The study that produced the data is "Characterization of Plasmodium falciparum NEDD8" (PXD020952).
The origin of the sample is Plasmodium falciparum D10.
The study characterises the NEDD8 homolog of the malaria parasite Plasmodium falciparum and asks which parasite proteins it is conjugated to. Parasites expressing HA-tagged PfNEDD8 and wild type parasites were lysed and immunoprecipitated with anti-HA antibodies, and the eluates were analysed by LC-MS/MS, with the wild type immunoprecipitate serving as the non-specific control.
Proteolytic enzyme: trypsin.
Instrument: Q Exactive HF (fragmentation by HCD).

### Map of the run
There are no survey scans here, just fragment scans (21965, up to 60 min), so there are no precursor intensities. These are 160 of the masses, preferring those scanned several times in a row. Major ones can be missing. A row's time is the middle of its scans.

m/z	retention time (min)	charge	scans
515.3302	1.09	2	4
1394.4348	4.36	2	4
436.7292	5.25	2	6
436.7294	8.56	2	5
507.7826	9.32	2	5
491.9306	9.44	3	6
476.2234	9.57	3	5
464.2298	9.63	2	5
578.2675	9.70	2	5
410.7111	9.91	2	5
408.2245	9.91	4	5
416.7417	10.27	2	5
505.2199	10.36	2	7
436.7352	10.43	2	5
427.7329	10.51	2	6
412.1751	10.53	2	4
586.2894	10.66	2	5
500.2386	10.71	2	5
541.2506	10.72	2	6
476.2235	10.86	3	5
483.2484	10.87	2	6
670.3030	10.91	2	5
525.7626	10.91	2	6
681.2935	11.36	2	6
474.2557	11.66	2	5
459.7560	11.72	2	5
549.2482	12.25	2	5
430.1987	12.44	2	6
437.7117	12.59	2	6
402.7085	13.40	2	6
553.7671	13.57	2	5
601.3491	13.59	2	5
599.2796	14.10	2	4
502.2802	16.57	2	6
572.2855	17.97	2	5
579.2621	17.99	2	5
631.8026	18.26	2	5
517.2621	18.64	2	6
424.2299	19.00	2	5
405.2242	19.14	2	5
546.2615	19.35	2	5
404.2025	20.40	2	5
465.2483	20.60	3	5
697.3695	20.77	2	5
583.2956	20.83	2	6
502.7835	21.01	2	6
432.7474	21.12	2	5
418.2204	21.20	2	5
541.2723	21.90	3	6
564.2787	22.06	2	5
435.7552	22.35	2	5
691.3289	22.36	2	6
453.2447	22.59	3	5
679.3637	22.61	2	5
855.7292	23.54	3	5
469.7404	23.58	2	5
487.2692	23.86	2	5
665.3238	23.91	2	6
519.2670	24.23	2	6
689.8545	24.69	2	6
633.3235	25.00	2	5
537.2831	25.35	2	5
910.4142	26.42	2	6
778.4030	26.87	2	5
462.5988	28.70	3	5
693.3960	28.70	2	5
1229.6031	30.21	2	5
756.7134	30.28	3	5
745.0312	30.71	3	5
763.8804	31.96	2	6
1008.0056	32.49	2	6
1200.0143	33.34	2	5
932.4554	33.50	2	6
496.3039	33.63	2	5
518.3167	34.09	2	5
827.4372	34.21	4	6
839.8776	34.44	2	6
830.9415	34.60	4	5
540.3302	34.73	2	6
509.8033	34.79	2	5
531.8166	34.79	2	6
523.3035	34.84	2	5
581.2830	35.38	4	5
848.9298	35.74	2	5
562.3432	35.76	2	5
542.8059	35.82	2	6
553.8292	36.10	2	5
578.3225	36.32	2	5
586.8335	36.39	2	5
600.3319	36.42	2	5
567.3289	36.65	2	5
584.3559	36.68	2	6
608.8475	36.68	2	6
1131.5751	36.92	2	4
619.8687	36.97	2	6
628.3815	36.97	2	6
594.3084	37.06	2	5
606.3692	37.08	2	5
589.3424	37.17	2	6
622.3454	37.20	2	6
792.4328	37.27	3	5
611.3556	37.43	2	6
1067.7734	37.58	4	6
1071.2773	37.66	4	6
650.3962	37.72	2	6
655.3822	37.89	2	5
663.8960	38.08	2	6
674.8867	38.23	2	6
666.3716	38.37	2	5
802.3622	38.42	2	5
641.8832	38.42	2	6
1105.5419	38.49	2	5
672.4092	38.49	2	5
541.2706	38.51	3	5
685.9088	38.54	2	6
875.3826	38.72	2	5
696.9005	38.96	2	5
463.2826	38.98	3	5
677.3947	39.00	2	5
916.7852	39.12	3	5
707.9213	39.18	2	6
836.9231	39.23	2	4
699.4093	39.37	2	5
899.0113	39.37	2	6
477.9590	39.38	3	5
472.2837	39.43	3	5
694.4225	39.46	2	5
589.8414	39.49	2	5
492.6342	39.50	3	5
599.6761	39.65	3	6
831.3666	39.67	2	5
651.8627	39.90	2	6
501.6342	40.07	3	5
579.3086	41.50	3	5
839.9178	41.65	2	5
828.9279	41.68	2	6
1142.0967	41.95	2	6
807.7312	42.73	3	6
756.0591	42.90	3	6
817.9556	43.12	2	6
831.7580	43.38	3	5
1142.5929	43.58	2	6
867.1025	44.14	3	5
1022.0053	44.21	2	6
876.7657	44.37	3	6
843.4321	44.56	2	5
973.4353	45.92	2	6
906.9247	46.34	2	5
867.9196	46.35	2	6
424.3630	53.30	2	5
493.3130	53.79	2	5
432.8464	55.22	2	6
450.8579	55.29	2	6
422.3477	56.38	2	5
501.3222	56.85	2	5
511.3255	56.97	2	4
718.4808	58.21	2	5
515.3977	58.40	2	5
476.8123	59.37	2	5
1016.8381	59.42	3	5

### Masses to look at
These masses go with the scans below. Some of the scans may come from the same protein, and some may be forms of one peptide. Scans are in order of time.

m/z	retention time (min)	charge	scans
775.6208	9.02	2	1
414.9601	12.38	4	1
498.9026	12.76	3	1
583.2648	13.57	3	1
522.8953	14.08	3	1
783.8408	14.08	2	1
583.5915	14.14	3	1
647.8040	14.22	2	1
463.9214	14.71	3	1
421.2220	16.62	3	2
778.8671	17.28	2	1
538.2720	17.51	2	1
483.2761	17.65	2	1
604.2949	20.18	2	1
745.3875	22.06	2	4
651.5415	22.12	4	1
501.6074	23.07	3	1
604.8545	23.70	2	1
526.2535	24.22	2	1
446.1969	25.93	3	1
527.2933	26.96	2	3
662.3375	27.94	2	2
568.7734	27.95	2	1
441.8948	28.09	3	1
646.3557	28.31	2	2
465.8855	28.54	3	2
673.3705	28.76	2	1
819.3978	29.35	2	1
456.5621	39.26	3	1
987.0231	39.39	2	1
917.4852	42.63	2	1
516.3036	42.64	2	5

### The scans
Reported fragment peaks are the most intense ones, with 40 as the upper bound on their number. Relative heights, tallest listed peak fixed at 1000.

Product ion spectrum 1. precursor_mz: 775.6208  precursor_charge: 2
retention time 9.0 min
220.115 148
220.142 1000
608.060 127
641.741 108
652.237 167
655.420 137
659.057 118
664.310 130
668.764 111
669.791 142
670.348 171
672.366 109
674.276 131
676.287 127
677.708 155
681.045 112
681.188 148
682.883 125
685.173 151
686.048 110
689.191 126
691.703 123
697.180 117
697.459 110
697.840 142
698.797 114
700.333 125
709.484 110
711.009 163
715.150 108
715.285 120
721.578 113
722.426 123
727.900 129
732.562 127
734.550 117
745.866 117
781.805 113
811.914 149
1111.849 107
Match: no peptide assigned

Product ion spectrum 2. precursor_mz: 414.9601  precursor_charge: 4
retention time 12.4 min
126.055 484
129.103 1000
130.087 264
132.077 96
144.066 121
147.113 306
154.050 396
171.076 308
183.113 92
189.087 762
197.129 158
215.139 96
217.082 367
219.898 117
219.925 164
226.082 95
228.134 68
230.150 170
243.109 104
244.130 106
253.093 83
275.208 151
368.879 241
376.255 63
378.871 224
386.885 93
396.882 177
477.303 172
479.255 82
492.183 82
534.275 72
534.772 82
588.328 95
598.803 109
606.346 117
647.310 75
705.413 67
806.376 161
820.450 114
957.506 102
Match: SELNQQHDVETTKK 99%
Source protein: 40S ribosomal protein S6 (PF3D7_1342000, Q8IDR9)
Fragment matches:
147.113,y1
275.208,y2
376.255,y3
477.303,y4
606.346,y5
705.413,y6
820.450,y7
957.506,y8
479.255,y8^2+
217.082,b2
129.103,y1-18
130.087,y1-17
230.150,y4-18^2+
534.275,y9-18^2+
534.772,y9-17^2+
598.803,y10-17^2+
189.087,a2
228.134,LN internal
243.109,NQ internal
253.093,HD internal

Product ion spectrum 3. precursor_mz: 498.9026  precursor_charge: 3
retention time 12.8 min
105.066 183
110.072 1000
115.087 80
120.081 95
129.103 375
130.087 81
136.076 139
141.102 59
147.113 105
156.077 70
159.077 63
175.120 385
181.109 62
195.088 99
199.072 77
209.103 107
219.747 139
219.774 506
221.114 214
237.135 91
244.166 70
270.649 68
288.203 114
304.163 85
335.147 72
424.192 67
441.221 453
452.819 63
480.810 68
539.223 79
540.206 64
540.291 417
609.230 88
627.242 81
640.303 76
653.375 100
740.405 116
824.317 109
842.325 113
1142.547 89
Match: SQHGESESIVHER 99%
Fragment matches:
175.120,y1
304.163,y2
441.221,y3
221.114,y3^2+
540.291,y4
270.649,y4^2+
653.375,y5
740.405,y6
1142.547,y10
640.303,y11^2+
539.223,b5
842.325,b8
424.192,y3-17
199.072,b2-17
335.147,b3-18
609.230,b6-17
824.317,b8-18
195.088,HG internal
237.135,VH internal
110.072,immonium H

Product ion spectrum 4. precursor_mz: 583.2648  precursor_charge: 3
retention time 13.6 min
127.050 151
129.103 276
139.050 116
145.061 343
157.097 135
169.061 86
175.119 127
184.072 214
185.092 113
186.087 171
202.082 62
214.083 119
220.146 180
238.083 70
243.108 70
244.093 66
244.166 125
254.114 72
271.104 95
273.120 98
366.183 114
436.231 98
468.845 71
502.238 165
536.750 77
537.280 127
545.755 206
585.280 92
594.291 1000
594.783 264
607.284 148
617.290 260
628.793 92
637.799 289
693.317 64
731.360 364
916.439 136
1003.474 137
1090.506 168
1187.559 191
Match: GSGSGQSPSSGQHGTGFGR 99%
Fragment matches:
175.119,y1
436.231,y4
537.280,y5
731.360,y7
366.183,y7^2+
916.439,y9
1003.474,y10
502.238,y10^2+
1090.506,y11
545.755,y11^2+
1187.559,y12
637.799,y13^2+
145.061,b2
202.082,b3
536.750,y11-18^2+
585.280,y12-18^2+
628.793,y13-18^2+
693.317,y14-17^2+
127.050,b2-18
184.072,b3-18
271.104,b4-18
157.097,SP-28 internal
185.092,SP internal
186.087,GQ internal
273.120,SGQ internal

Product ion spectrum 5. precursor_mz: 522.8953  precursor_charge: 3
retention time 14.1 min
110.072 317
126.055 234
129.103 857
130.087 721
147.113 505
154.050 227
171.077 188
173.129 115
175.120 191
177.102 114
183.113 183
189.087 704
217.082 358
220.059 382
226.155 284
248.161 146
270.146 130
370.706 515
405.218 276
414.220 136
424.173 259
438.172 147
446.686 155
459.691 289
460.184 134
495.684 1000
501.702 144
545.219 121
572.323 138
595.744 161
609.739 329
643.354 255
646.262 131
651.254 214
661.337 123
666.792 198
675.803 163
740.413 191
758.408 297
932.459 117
Match: SELNQQHDVETTK with a calcium ion in place of two protons (+37.947 Da); the site is not settled 90%
Source protein: 40S ribosomal protein S6 (PF3D7_1342000, Q8IDR9)
Fragment matches:
147.113,y1
248.161,y2
675.803,y11^2+
217.082,b2
495.684,b8^2+
545.219,b9^2+
609.739,b10^2+
129.103,y1-18
130.087,y1-17
666.792,y11-18^2+
651.254,b11-18^2+
189.087,a2
110.072,immonium H

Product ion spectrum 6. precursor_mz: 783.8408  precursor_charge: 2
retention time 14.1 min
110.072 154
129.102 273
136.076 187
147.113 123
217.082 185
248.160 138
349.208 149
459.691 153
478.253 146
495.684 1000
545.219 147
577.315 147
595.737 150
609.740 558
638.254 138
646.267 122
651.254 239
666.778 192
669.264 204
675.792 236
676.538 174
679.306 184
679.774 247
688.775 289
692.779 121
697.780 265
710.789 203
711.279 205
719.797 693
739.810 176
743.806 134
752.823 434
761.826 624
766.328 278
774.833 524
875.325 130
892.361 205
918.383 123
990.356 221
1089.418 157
Match: unassigned

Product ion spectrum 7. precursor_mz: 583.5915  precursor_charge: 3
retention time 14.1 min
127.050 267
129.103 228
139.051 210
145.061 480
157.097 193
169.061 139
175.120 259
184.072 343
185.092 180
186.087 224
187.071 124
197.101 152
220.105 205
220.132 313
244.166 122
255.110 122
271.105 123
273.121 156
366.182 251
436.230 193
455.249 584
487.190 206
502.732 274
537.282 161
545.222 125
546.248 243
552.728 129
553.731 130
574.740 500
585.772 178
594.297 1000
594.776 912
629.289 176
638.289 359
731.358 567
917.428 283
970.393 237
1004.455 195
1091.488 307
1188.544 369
Against scan 4, this peptide measures about 0.98 Da heavier. Shared peaks include scan 4's b2, y1, y4, y5, y7 and y7^2+. Shifted by that mass, divided by the ion's charge: that scan's y9 to 917.428, y10 to 1004.455, y10^2+ to 502.732, y11 to 1091.488, y11^2+ to 546.248.
Match: GSGSGQSPSSGQ[Deamidated]HGTGFGR 98%
Fragment matches:
175.120,y1
436.230,y4
537.282,y5
594.297,y6
731.358,y7
366.182,y7^2+
917.428,y9
1004.455,y10
502.732,y10^2+
1091.488,y11
546.248,y11^2+
1188.544,y12
594.776,y12^2+
638.289,y13^2+
145.061,b2
585.772,y12-18^2+
629.289,y13-18^2+
127.050,b2-18
184.072,b3-18
271.105,b4-18
157.097,SP-28 internal
185.092,SP internal
186.087,GQ internal
187.071,GQ[Deamidated] internal
255.110,SGQ-18 internal
273.121,SGQ internal

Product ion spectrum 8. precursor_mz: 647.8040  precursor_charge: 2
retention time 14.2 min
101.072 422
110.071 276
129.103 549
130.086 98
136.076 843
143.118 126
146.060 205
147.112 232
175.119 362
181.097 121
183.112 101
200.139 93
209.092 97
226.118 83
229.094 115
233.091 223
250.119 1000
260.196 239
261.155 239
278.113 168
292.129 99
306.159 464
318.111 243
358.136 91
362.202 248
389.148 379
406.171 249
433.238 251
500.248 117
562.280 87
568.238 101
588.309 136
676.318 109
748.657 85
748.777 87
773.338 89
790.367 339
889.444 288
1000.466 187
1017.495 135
Match: NYQVNNEATNK 99%
Source protein: Cullin-like protein, putative (PF3D7_0629800, C6KTD3)
Fragment matches:
147.112,y1
261.155,y2
362.202,y3
433.238,y4
562.280,y5
676.318,y6
790.367,y7
1017.495,y9
278.113,b2
406.171,b3
129.103,y1-18
130.086,y1-17
773.338,y7-17
1000.466,y9-17
500.248,y9-18^2+
389.148,b3-17
250.119,a2
229.094,NN internal
292.129,YQ internal
358.136,NNE internal
101.072,immonium Q
136.076,immonium Y

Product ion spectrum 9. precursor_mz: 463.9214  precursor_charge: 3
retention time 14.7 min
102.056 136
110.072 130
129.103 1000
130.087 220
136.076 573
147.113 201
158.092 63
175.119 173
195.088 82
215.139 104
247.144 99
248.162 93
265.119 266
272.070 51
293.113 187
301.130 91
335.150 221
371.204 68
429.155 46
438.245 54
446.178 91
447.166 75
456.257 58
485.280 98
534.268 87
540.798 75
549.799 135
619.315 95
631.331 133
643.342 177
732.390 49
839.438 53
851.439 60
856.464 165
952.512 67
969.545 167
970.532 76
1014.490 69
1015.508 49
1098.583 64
Match: KYELGRPPSNTK 99%
Source protein: 40S ribosomal protein S8 (PF3D7_1408600, Q8IM10)
Fragment matches:
147.113,y1
248.162,y2
643.342,y6
856.464,y8
969.545,y9
485.280,y9^2+
1098.583,y10
549.799,y10^2+
631.331,y11^2+
129.103,y1-18
130.087,y1-17
839.438,y8-17
540.798,y10-18^2+
438.245,RPPS internal
456.257,ELGR internal
102.056,immonium E
136.076,immonium Y

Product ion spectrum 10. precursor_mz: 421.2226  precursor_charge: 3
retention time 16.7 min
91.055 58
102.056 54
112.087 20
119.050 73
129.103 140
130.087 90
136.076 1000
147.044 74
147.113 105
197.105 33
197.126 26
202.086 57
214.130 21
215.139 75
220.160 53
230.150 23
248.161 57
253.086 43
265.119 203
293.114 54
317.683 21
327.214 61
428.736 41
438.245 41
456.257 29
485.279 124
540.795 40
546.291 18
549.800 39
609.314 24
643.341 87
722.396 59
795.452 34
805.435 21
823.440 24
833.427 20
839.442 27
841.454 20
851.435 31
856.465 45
Compared with scan 9, the neutral mass is about 128.10 Da lighter. Shared peaks include scan 9's y1, y2, y6, y8, y9^2+ and y10^2+.
Match: YELGRPPSNTK 99%
Source protein: 40S ribosomal protein S8 (PF3D7_1408600, Q8IM10)
Fragment matches:
147.113,y1
248.161,y2
546.291,y5
643.341,y6
856.465,y8
428.736,y8^2+
485.279,y9^2+
549.800,y10^2+
293.114,b2
129.103,y1-18
130.087,y1-17
230.150,y2-18
839.442,y8-17
540.795,y10-18^2+
265.119,a2
214.130,GR internal
327.214,LGR internal
438.245,RPPS internal
456.257,ELGR internal
102.056,immonium E
112.087,immonium R-17
136.076,immonium Y

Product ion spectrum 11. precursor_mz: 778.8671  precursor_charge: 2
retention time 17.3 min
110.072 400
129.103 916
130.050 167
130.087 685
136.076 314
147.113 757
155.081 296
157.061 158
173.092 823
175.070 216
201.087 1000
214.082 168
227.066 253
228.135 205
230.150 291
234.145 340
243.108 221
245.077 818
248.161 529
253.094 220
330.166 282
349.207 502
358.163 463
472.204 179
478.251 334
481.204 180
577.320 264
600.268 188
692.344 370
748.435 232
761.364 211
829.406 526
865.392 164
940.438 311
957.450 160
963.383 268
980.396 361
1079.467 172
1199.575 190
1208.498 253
Match: [Formyl]-SELNQQHDVETTK 85%
Source protein: 40S ribosomal protein S6 (PF3D7_1342000, Q8IDR9)
Fragment matches:
147.113,y1
248.161,y2
349.207,y3
478.251,y4
577.320,y5
692.344,y6
829.406,y7
957.450,y8
1199.575,y10
245.077,b2
358.163,b3
472.204,b4
600.268,b5
865.392,b7
980.396,b8
1079.467,b9
1208.498,b10
129.103,y1-18
130.087,y1-17
230.150,y2-18
940.438,y8-17
227.066,b2-18
963.383,b8-17
330.166,a3
228.135,LN internal
243.108,NQ internal
253.094,HD internal
481.204,HDVE internal
110.072,immonium H

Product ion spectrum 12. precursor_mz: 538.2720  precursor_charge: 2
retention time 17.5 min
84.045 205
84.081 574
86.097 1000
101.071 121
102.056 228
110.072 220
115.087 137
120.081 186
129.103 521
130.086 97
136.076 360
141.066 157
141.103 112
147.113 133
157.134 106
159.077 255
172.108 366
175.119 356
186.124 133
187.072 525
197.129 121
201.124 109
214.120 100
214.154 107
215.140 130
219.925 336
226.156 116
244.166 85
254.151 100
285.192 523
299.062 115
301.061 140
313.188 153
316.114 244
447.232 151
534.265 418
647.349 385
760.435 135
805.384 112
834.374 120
Match: GEEILSGSQR 99%
Source protein: aspartate--tRNA ligase (PF3D7_0102900, Q8I2B1)
Fragment matches:
175.119,y1
447.232,y4
534.265,y5
647.349,y6
760.435,y7
187.072,b2
316.114,b3
159.077,a2
84.045,immonium E-18
86.097,immonium L/I
101.071,immonium Q
102.056,immonium E

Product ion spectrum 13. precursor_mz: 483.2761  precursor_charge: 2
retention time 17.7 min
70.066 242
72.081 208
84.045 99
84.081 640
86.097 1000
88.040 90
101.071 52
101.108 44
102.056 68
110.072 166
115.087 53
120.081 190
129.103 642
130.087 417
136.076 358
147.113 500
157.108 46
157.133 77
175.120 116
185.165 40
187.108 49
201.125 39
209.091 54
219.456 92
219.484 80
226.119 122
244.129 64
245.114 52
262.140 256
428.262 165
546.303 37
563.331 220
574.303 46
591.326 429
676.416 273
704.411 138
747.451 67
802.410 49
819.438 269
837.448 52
Match: KNGKYLDK 99%
Source protein: Thioredoxin-like protein 2 (PF3D7_0925500, C0H561)
Fragment matches:
147.113,y1
262.140,y2
837.448,y7
428.262,b4
591.326,b5
704.411,b6
819.438,b7
129.103,y1-18
130.087,y1-17
244.129,y2-18
245.114,y2-17
226.119,b2-17
574.303,b5-17
802.410,b7-17
101.108,a1
563.331,a5
676.416,a6
84.081,immonium K-17
86.097,immonium L/I
88.040,immonium D
136.076,immonium Y

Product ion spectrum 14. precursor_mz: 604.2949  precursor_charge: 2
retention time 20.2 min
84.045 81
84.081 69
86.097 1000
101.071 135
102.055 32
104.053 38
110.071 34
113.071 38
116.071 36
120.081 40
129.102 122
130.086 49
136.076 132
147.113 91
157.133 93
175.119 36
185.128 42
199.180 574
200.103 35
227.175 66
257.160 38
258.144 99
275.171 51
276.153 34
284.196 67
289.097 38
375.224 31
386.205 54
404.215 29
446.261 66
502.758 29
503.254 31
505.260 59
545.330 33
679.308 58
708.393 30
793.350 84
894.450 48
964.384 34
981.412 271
Match: LIGMNC[Propionamide]TEQK 90%
Source protein: Enolase (ENO, Q27727)
Fragment matches:
147.113,y1
275.171,y2
404.215,y3
505.260,y4
679.308,y5
793.350,y6
981.412,y8
227.175,b2
284.196,b3
129.102,y1-18
130.086,y1-17
257.160,y2-18
258.144,y2-17
386.205,y3-18
964.384,y8-17
199.180,a2
289.097,NC[Propionamide] internal
84.045,immonium E-18
84.081,immonium K-17
86.097,immonium L/I
101.071,immonium Q
102.055,immonium E
104.053,immonium M

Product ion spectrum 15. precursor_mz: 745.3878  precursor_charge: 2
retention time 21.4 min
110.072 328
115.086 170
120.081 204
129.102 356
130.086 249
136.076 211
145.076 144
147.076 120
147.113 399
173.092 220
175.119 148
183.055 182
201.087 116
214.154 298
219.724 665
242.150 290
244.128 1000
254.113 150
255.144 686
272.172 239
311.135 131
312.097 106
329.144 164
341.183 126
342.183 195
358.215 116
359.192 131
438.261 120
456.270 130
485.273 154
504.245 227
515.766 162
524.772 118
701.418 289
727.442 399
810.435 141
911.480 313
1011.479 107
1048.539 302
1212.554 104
Match: EAAGIHTTTFNSIK 90%
Source protein: Actin-1 (ACT1, Q8I4X0)
Fragment matches:
147.113,y1
810.435,y7
911.480,y8
1048.539,y9
524.772,y9^2+
201.087,b2
329.144,b4
129.102,y1-18
130.086,y1-17
515.766,y9-18^2+
254.113,b3-18
311.135,b4-18
1011.479,b10-18
1212.554,b12-18
173.092,a2
244.128,a3
242.150,AGI internal
110.072,immonium H
120.081,immonium F

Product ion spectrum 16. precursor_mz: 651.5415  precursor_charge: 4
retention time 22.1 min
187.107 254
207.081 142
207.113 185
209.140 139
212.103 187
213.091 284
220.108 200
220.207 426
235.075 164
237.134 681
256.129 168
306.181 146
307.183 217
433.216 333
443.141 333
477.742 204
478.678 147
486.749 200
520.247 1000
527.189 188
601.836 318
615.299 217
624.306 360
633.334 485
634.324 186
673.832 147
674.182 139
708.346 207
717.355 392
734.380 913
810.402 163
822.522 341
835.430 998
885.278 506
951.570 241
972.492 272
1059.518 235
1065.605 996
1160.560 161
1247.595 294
Match: M[Oxidation]SGEC[Carbamidomethyl]APNVSVSVSTSHTTISGGGSR and a sodium ion in place of a proton (+21.982 Da), position not fixed by the fragments 90%
Fragment matches:
433.216,y5
520.247,y6
633.334,y7
734.380,y8
835.430,y9
972.492,y10
486.749,y10^2+
1059.518,y11
1160.560,y12
1247.595,y13
624.306,y13^2+
673.832,y14^2+
717.355,y15^2+
810.402,y17^2+
235.075,b2
674.182,b6
885.278,b8
477.742,y10-18^2+
615.299,y13-18^2+
708.346,y15-18^2+
207.081,a2
187.107,VS internal
212.103,PN internal

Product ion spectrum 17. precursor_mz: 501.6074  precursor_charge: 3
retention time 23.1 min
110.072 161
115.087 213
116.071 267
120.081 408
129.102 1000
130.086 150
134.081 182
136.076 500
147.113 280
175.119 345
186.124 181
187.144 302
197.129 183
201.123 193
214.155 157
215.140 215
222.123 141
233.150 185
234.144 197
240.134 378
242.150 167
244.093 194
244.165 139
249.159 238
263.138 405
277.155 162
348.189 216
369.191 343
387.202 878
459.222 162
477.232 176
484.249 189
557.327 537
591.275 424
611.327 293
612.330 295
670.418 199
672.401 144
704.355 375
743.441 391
Match: KILSDIELNENSK 99%
Source protein: Phosphoethanolamine N-methyltransferase (PMT, Q8IDQ9)
Fragment matches:
147.113,y1
234.144,y2
348.189,y3
477.232,y4
591.275,y5
704.355,y6
557.327,b5
670.418,b6
129.102,y1-18
130.086,y1-17
459.222,y4-18

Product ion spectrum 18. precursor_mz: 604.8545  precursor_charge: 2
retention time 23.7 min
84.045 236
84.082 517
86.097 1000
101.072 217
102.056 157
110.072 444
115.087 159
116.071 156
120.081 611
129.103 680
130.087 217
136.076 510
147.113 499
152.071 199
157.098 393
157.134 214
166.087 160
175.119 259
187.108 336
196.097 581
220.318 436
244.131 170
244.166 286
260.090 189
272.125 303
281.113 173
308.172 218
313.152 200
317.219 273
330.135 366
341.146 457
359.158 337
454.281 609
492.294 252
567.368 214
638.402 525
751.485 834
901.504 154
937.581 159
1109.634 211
Match: VGDSVIAIHGIK 99%
Source protein: Pyruvate kinase (PF3D7_0626800, C6KTA4)
Fragment matches:
147.113,y1
317.219,y3
454.281,y4
567.368,y5
638.402,y6
751.485,y7
937.581,y9
1109.634,y11
157.098,b2
272.125,b3
359.158,b4
130.087,y1-17
341.146,b4-18
129.103,a2
244.131,a3
187.108,SV internal
260.090,GDS internal
308.172,IHG internal
84.082,immonium K-17
86.097,immonium L/I
110.072,immonium H

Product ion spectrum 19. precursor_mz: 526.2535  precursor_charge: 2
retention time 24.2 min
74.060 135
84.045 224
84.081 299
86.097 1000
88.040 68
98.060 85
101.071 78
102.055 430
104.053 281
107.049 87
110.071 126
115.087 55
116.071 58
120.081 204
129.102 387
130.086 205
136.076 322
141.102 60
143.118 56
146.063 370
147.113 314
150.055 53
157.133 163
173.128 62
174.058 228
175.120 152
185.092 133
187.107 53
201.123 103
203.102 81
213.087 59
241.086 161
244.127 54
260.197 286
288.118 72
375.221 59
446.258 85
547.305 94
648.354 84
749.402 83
Match: [Acetyl]-METTTADIK 99%
Source protein: 40S ribosomal protein S5, putative (PF3D7_0721600, Q8IBN5)
Fragment matches:
147.113,y1
260.197,y2
375.221,y3
446.258,y4
547.305,y5
648.354,y6
749.402,y7
174.058,b1
129.102,y1-18
130.086,y1-17
146.063,a1
185.092,TT-18 internal
203.102,TT internal
288.118,TAD internal
74.060,immonium T
84.045,immonium E-18
84.081,immonium K-17
86.097,immonium L/I
88.040,immonium D
102.055,immonium E
104.053,immonium M

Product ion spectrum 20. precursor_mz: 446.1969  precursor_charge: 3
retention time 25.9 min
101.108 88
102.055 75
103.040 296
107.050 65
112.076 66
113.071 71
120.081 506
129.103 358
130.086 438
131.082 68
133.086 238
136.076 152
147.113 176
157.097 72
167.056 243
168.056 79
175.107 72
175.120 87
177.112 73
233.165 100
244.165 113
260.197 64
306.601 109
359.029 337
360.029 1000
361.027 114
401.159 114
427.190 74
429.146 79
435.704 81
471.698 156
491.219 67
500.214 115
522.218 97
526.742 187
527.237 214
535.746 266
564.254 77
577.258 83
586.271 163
Match: TTAENEFVM[Oxidation]LK, carrying a calcium ion in place of two protons (+37.947 Da) at an undetermined site 40%
Fragment matches:
147.113,y1
260.197,y2
129.103,y1-18
130.086,y1-17
175.107,a2
101.108,immonium K
102.055,immonium E
120.081,immonium F

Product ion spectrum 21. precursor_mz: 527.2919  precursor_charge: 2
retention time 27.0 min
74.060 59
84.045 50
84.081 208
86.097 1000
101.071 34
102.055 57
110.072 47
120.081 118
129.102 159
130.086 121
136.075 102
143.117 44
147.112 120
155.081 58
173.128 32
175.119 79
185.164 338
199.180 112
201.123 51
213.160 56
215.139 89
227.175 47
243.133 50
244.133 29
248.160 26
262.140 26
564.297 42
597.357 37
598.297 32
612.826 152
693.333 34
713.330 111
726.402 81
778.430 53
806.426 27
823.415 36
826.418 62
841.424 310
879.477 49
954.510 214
Match: not identified

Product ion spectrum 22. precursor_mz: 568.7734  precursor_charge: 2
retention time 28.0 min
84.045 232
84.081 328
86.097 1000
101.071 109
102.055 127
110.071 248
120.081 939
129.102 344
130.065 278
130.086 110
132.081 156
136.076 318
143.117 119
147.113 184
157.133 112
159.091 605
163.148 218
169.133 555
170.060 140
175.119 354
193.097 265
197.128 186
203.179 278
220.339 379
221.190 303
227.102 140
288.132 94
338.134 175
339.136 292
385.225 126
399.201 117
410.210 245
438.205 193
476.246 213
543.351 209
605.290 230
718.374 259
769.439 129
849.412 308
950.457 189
Match: WTMLEATER 99%
Source protein: 6-phosphogluconate dehydrogenase, decarboxylating (PF3D7_1454700, Q8IKT2)
Fragment matches:
175.119,y1
476.246,y4
605.290,y5
718.374,y6
849.412,y7
950.457,y8
288.132,b2
84.045,immonium E-18
86.097,immonium L/I
102.055,immonium E
159.091,immonium W

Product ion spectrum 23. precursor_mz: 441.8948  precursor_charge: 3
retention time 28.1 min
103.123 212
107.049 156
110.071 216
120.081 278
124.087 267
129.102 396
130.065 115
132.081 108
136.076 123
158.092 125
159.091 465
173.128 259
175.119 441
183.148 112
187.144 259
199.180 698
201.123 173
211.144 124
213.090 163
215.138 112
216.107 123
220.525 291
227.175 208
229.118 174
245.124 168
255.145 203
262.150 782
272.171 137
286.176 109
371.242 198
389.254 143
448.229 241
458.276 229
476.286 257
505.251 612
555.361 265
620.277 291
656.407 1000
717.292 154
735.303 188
Match: KFISLDDGWSR 99%
Source protein: Phosphoethanolamine N-methyltransferase (PMT, Q8IDQ9)
Fragment matches:
175.119,y1
262.150,y2
448.229,y3
505.251,y4
620.277,y5
735.303,y6
389.254,b3
476.286,b4
158.092,y1-17
245.124,y2-17
216.107,y3-17^2+
717.292,y6-18
371.242,b3-18
458.276,b4-18
173.128,IS-28 internal
201.123,IS internal
229.118,LD internal
120.081,immonium F
159.091,immonium W

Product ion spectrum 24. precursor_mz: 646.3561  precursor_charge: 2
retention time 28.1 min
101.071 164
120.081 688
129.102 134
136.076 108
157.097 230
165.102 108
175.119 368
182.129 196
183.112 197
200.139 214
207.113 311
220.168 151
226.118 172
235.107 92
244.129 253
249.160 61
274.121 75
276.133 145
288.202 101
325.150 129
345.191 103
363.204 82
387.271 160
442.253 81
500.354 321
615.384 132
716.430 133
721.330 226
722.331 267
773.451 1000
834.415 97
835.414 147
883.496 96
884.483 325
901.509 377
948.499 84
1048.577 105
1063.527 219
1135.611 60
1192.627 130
Match: VGSFQGTDIVIR 99%
Source protein: Pyruvate kinase (PF3D7_0626800, C6KTA4)
Fragment matches:
175.119,y1
288.202,y2
387.271,y3
500.354,y4
615.384,y5
716.430,y6
773.451,y7
901.509,y8
1048.577,y9
1135.611,y10
1192.627,y11
157.097,b2
244.129,b3
883.496,y8-18
884.483,y8-17
442.253,y8-18^2+
226.118,b3-18
129.102,a2
207.113,SF-28 internal
235.107,SF internal
276.133,FQ internal
101.071,immonium Q
120.081,immonium F

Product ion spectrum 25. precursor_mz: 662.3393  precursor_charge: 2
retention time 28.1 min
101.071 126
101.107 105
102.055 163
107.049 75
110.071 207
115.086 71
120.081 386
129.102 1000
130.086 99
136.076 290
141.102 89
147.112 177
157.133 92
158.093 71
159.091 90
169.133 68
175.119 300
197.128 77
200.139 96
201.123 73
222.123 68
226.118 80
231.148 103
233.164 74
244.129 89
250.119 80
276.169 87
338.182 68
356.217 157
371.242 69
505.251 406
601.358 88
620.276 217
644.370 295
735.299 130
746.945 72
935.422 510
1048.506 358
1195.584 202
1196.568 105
The same neutral mass as scan 23, in a different charge state and at about the same time. The peaks in common include that scan's y1, y4, y5 and y6.
Match: KFISLDDGWSR 99%
Source protein: Phosphoethanolamine N-methyltransferase (PMT, Q8IDQ9)
Fragment matches:
175.119,y1
505.251,y4
620.276,y5
735.299,y6
935.422,y8
1048.506,y9
1195.584,y10
276.169,b2
158.093,y1-17
371.242,b3-18
101.107,a1
201.123,IS internal
120.081,immonium F
159.091,immonium W

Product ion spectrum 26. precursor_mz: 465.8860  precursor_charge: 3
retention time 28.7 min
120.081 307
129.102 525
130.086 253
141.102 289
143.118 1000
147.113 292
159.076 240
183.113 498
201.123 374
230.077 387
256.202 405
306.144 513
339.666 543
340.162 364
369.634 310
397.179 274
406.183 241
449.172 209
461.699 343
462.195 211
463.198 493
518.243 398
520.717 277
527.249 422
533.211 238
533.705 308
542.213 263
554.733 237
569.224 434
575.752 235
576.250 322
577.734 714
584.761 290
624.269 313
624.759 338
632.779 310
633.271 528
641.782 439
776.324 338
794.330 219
Match: LNDLEDALQQAK with a calcium ion in place of two protons (+37.947 Da); the site is not settled 40%
Fragment matches:
147.113,y1
406.183,y7^2+
527.249,y9^2+
584.761,y10^2+
641.782,y11^2+
129.102,y1-18
130.086,y1-17
201.123,y2-17
794.330,y7-17
397.179,y7-18^2+
461.699,y8-18^2+
462.195,y8-17^2+
518.243,y9-18^2+
575.752,y10-18^2+
576.250,y10-17^2+
632.779,y11-18^2+
633.271,y11-17^2+

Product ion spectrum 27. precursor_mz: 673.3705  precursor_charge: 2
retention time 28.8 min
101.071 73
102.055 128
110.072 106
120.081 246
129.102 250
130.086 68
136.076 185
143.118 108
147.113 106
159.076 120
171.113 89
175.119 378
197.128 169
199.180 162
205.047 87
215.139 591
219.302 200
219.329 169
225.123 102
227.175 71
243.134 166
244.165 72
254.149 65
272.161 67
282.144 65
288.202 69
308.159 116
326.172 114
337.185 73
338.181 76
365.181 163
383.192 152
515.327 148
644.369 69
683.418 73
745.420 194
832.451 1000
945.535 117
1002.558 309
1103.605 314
Match: ELTGISTENIIR 99%
Source protein: Cullin-like protein, putative (PF3D7_0629800, C6KTD3)
Fragment matches:
175.119,y1
288.202,y2
515.327,y4
644.369,y5
745.420,y6
832.451,y7
945.535,y8
1002.558,y9
1103.605,y10
243.134,b2
225.123,b2-18
326.172,b3-18
383.192,b4-18
102.055,a1
215.139,a2
143.118,GI-28 internal
159.076,TG internal
171.113,GI internal
199.180,II-28 internal
227.175,II internal
254.149,LTG-18 internal
272.161,LTG internal

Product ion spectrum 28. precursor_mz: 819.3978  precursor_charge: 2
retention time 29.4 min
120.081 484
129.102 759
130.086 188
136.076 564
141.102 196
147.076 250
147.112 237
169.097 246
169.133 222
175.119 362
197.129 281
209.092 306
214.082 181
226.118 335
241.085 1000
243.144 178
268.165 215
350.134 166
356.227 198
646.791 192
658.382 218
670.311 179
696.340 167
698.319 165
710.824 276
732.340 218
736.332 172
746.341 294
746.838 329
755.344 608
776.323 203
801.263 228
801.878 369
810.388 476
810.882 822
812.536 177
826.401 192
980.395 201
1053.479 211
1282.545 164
Match: NKLNDLEDALQQAK and a potassium ion in place of a proton (+37.956 Da), position not fixed by the fragments 90%
Fragment matches:
147.112,y1
658.382,y6
1053.479,y9
1282.545,y11
698.319,y12^2+
243.144,b2
356.227,b3
980.395,b8
646.791,b11^2+
710.824,b12^2+
746.341,b13^2+
129.102,y1-18
130.086,y1-17
226.118,b2-17
810.388,prec-18^2+
810.882,prec-17^2+
746.838,b13^2+ isotope

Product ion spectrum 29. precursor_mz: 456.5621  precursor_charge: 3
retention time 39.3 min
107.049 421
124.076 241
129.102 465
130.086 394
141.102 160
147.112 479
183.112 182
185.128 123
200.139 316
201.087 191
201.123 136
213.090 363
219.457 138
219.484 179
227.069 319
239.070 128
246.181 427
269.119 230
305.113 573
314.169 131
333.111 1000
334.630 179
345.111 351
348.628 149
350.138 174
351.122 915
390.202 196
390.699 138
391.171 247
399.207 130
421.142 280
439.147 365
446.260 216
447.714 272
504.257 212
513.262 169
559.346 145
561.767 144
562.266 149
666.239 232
Match: no peptide assigned

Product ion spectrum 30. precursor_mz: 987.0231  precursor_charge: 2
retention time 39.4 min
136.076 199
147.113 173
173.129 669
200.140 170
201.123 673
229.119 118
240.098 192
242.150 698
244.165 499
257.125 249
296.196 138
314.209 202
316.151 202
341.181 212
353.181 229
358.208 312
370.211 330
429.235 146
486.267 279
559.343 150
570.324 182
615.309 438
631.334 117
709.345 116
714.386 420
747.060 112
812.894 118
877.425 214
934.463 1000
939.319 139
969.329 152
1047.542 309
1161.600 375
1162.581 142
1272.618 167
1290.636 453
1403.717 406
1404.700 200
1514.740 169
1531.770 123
Match: SILQQLENLGYVEQNPK 99%
Source protein: 40S ribosomal protein S19 (PF3D7_0422400, Q8IFP2)
Fragment matches:
147.113,y1
244.165,y2
358.208,y3
486.267,y4
615.309,y5
714.386,y6
934.463,y8
1047.542,y9
1161.600,y10
1290.636,y11
1403.717,y12
1531.770,y13
201.123,b2
314.209,b3
570.324,b5
341.181,y3-17
1272.618,y11-18
1514.740,y13-17
296.196,b3-18
173.129,a2
229.119,VE internal
242.150,LQ internal
257.125,QQ internal
370.211,LQQ internal
136.076,immonium Y

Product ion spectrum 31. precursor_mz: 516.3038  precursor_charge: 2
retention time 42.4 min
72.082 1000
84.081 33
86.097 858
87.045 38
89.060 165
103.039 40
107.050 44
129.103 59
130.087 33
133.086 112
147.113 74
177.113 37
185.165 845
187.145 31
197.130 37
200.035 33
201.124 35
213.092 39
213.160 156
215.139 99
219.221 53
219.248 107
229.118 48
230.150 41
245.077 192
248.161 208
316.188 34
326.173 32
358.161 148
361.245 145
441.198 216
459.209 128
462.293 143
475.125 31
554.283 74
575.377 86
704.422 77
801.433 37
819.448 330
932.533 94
Match: VLDELTLTK 99%
Fragment matches:
147.113,y1
248.161,y2
361.245,y3
462.293,y4
575.377,y5
704.422,y6
819.448,y7
932.533,y8
213.160,b2
129.103,y1-18
130.087,y1-17
230.150,y2-18
801.433,y7-18
185.165,a2
187.145,LT-28 internal
197.130,LT-18 internal
201.124,LD-28 internal
215.139,LT internal
229.118,LD internal
245.077,DE internal
316.188,TLT internal
358.161,LDE internal
459.209,DELT internal
72.082,immonium V
84.081,immonium K-17
86.097,immonium L/I

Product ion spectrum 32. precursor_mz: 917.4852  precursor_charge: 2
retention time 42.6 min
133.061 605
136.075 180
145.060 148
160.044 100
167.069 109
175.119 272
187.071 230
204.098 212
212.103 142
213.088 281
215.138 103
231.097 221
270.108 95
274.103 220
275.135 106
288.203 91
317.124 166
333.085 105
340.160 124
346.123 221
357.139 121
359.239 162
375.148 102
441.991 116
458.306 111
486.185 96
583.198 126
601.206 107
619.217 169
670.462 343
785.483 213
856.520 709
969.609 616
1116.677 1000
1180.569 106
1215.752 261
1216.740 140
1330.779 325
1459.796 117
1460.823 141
Match: SGETEDVFIADLVVALR 99%
Source protein: Enolase (ENO, Q27727)
Fragment matches:
175.119,y1
288.203,y2
359.239,y3
458.306,y4
670.462,y6
785.483,y7
856.520,y8
969.609,y9
1116.677,y10
1215.752,y11
1330.779,y12
1459.796,y13
145.060,b2
274.103,b3
375.148,b4
619.217,b6
357.139,b4-18
486.185,b5-18
601.206,b6-18
187.071,GE internal
213.088,ET-18 internal
231.097,ET internal
346.123,TED internal

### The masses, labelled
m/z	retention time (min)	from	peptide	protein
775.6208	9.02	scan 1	unlabelled	-
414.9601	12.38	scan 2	SELNQQHDVETTKK	40S ribosomal protein S6 (Q8IDR9)
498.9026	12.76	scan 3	SQHGESESIVHER	-
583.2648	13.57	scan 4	GSGSGQSPSSGQHGTGFGR	-
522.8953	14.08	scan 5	SELNQQHDVETTK with a calcium ion in place of two protons (+37.947 Da) (unlocalised)	40S ribosomal protein S6 (Q8IDR9)
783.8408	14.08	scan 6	unlabelled	-
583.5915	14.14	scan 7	GSGSGQSPSSGQ[Deamidated]HGTGFGR	-
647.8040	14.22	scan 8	NYQVNNEATNK	Cullin-like protein, putative (C6KTD3)
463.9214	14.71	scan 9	KYELGRPPSNTK	40S ribosomal protein S8 (Q8IM10)
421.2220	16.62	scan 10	YELGRPPSNTK	40S ribosomal protein S8 (Q8IM10)
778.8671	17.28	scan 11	[Formyl]-SELNQQHDVETTK	40S ribosomal protein S6 (Q8IDR9)
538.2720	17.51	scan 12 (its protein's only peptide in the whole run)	GEEILSGSQR	aspartate--tRNA ligase (Q8I2B1) (rests on one peptide)
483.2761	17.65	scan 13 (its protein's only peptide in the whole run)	KNGKYLDK	Thioredoxin-like protein 2 (C0H561) (rests on one peptide)
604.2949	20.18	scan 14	LIGMNC[Propionamide]TEQK	ENO
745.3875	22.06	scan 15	EAAGIHTTTFNSIK	ACT1
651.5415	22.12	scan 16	M[Oxidation]SGEC[Carbamidomethyl]APNVSVSVSTSHTTISGGGSR, carrying a sodium ion in place of a proton (+21.982 Da) at an undetermined site	-
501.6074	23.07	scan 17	KILSDIELNENSK	PMT
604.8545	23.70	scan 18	VGDSVIAIHGIK	Pyruvate kinase (C6KTA4)
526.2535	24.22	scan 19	[Acetyl]-METTTADIK	40S ribosomal protein S5, putative (Q8IBN5)
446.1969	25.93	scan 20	TTAENEFVM[Oxidation]LK with a calcium ion in place of two protons (+37.947 Da); the site is not settled (only a guess)	-
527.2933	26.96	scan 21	unlabelled	-
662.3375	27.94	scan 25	KFISLDDGWSR	PMT
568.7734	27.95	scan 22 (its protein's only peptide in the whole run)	WTMLEATER	6-phosphogluconate dehydrogenase, decarboxylating (Q8IKT2) (rests on one peptide)
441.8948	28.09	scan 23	KFISLDDGWSR	PMT
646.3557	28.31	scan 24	VGSFQGTDIVIR	Pyruvate kinase (C6KTA4)
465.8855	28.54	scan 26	LNDLEDALQQAK, carrying a calcium ion in place of two protons (+37.947 Da) at an undetermined site (only a guess)	-
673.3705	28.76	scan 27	ELTGISTENIIR	Cullin-like protein, putative (C6KTD3)
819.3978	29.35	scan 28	NKLNDLEDALQQAK + a potassium ion in place of a proton (+37.956 Da) (site open)	-
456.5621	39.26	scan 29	unlabelled	-
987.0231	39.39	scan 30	SILQQLENLGYVEQNPK	40S ribosomal protein S19 (Q8IFP2)
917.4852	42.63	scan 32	SGETEDVFIADLVVALR	ENO
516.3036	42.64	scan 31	VLDELTLTK	-

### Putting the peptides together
- Scans 2, 5 and 11: 2 peptides of 40S ribosomal protein S6 (PF3D7_1342000, Q8IDR9). These scans cover residues 217-230 of its 306 residues.
- Scans 8 and 27: 2 peptides of Cullin-like protein, putative (PF3D7_0629800, C6KTD3). These scans cover residues 227-237 and 990-1001 of its 1129 residues.
- Scans 9 and 10: 2 peptides of 40S ribosomal protein S8 (PF3D7_1408600, Q8IM10). These scans cover residues 26-37 of its 218 residues.
- Scans 14 and 32: 2 peptides of Enolase (ENO, Q27727). These scans cover residues 79-88 and 386-402 of its 446 residues.
- Scans 17, 23 and 25: 2 peptides of Phosphoethanolamine N-methyltransferase (PMT, Q8IDQ9). These scans cover residues 46-58 and 236-246 of its 266 residues.
- Scans 18 and 24: 2 peptides of Pyruvate kinase (PF3D7_0626800, C6KTA4). These scans cover residues 459-470 and 484-495 of its 511 residues.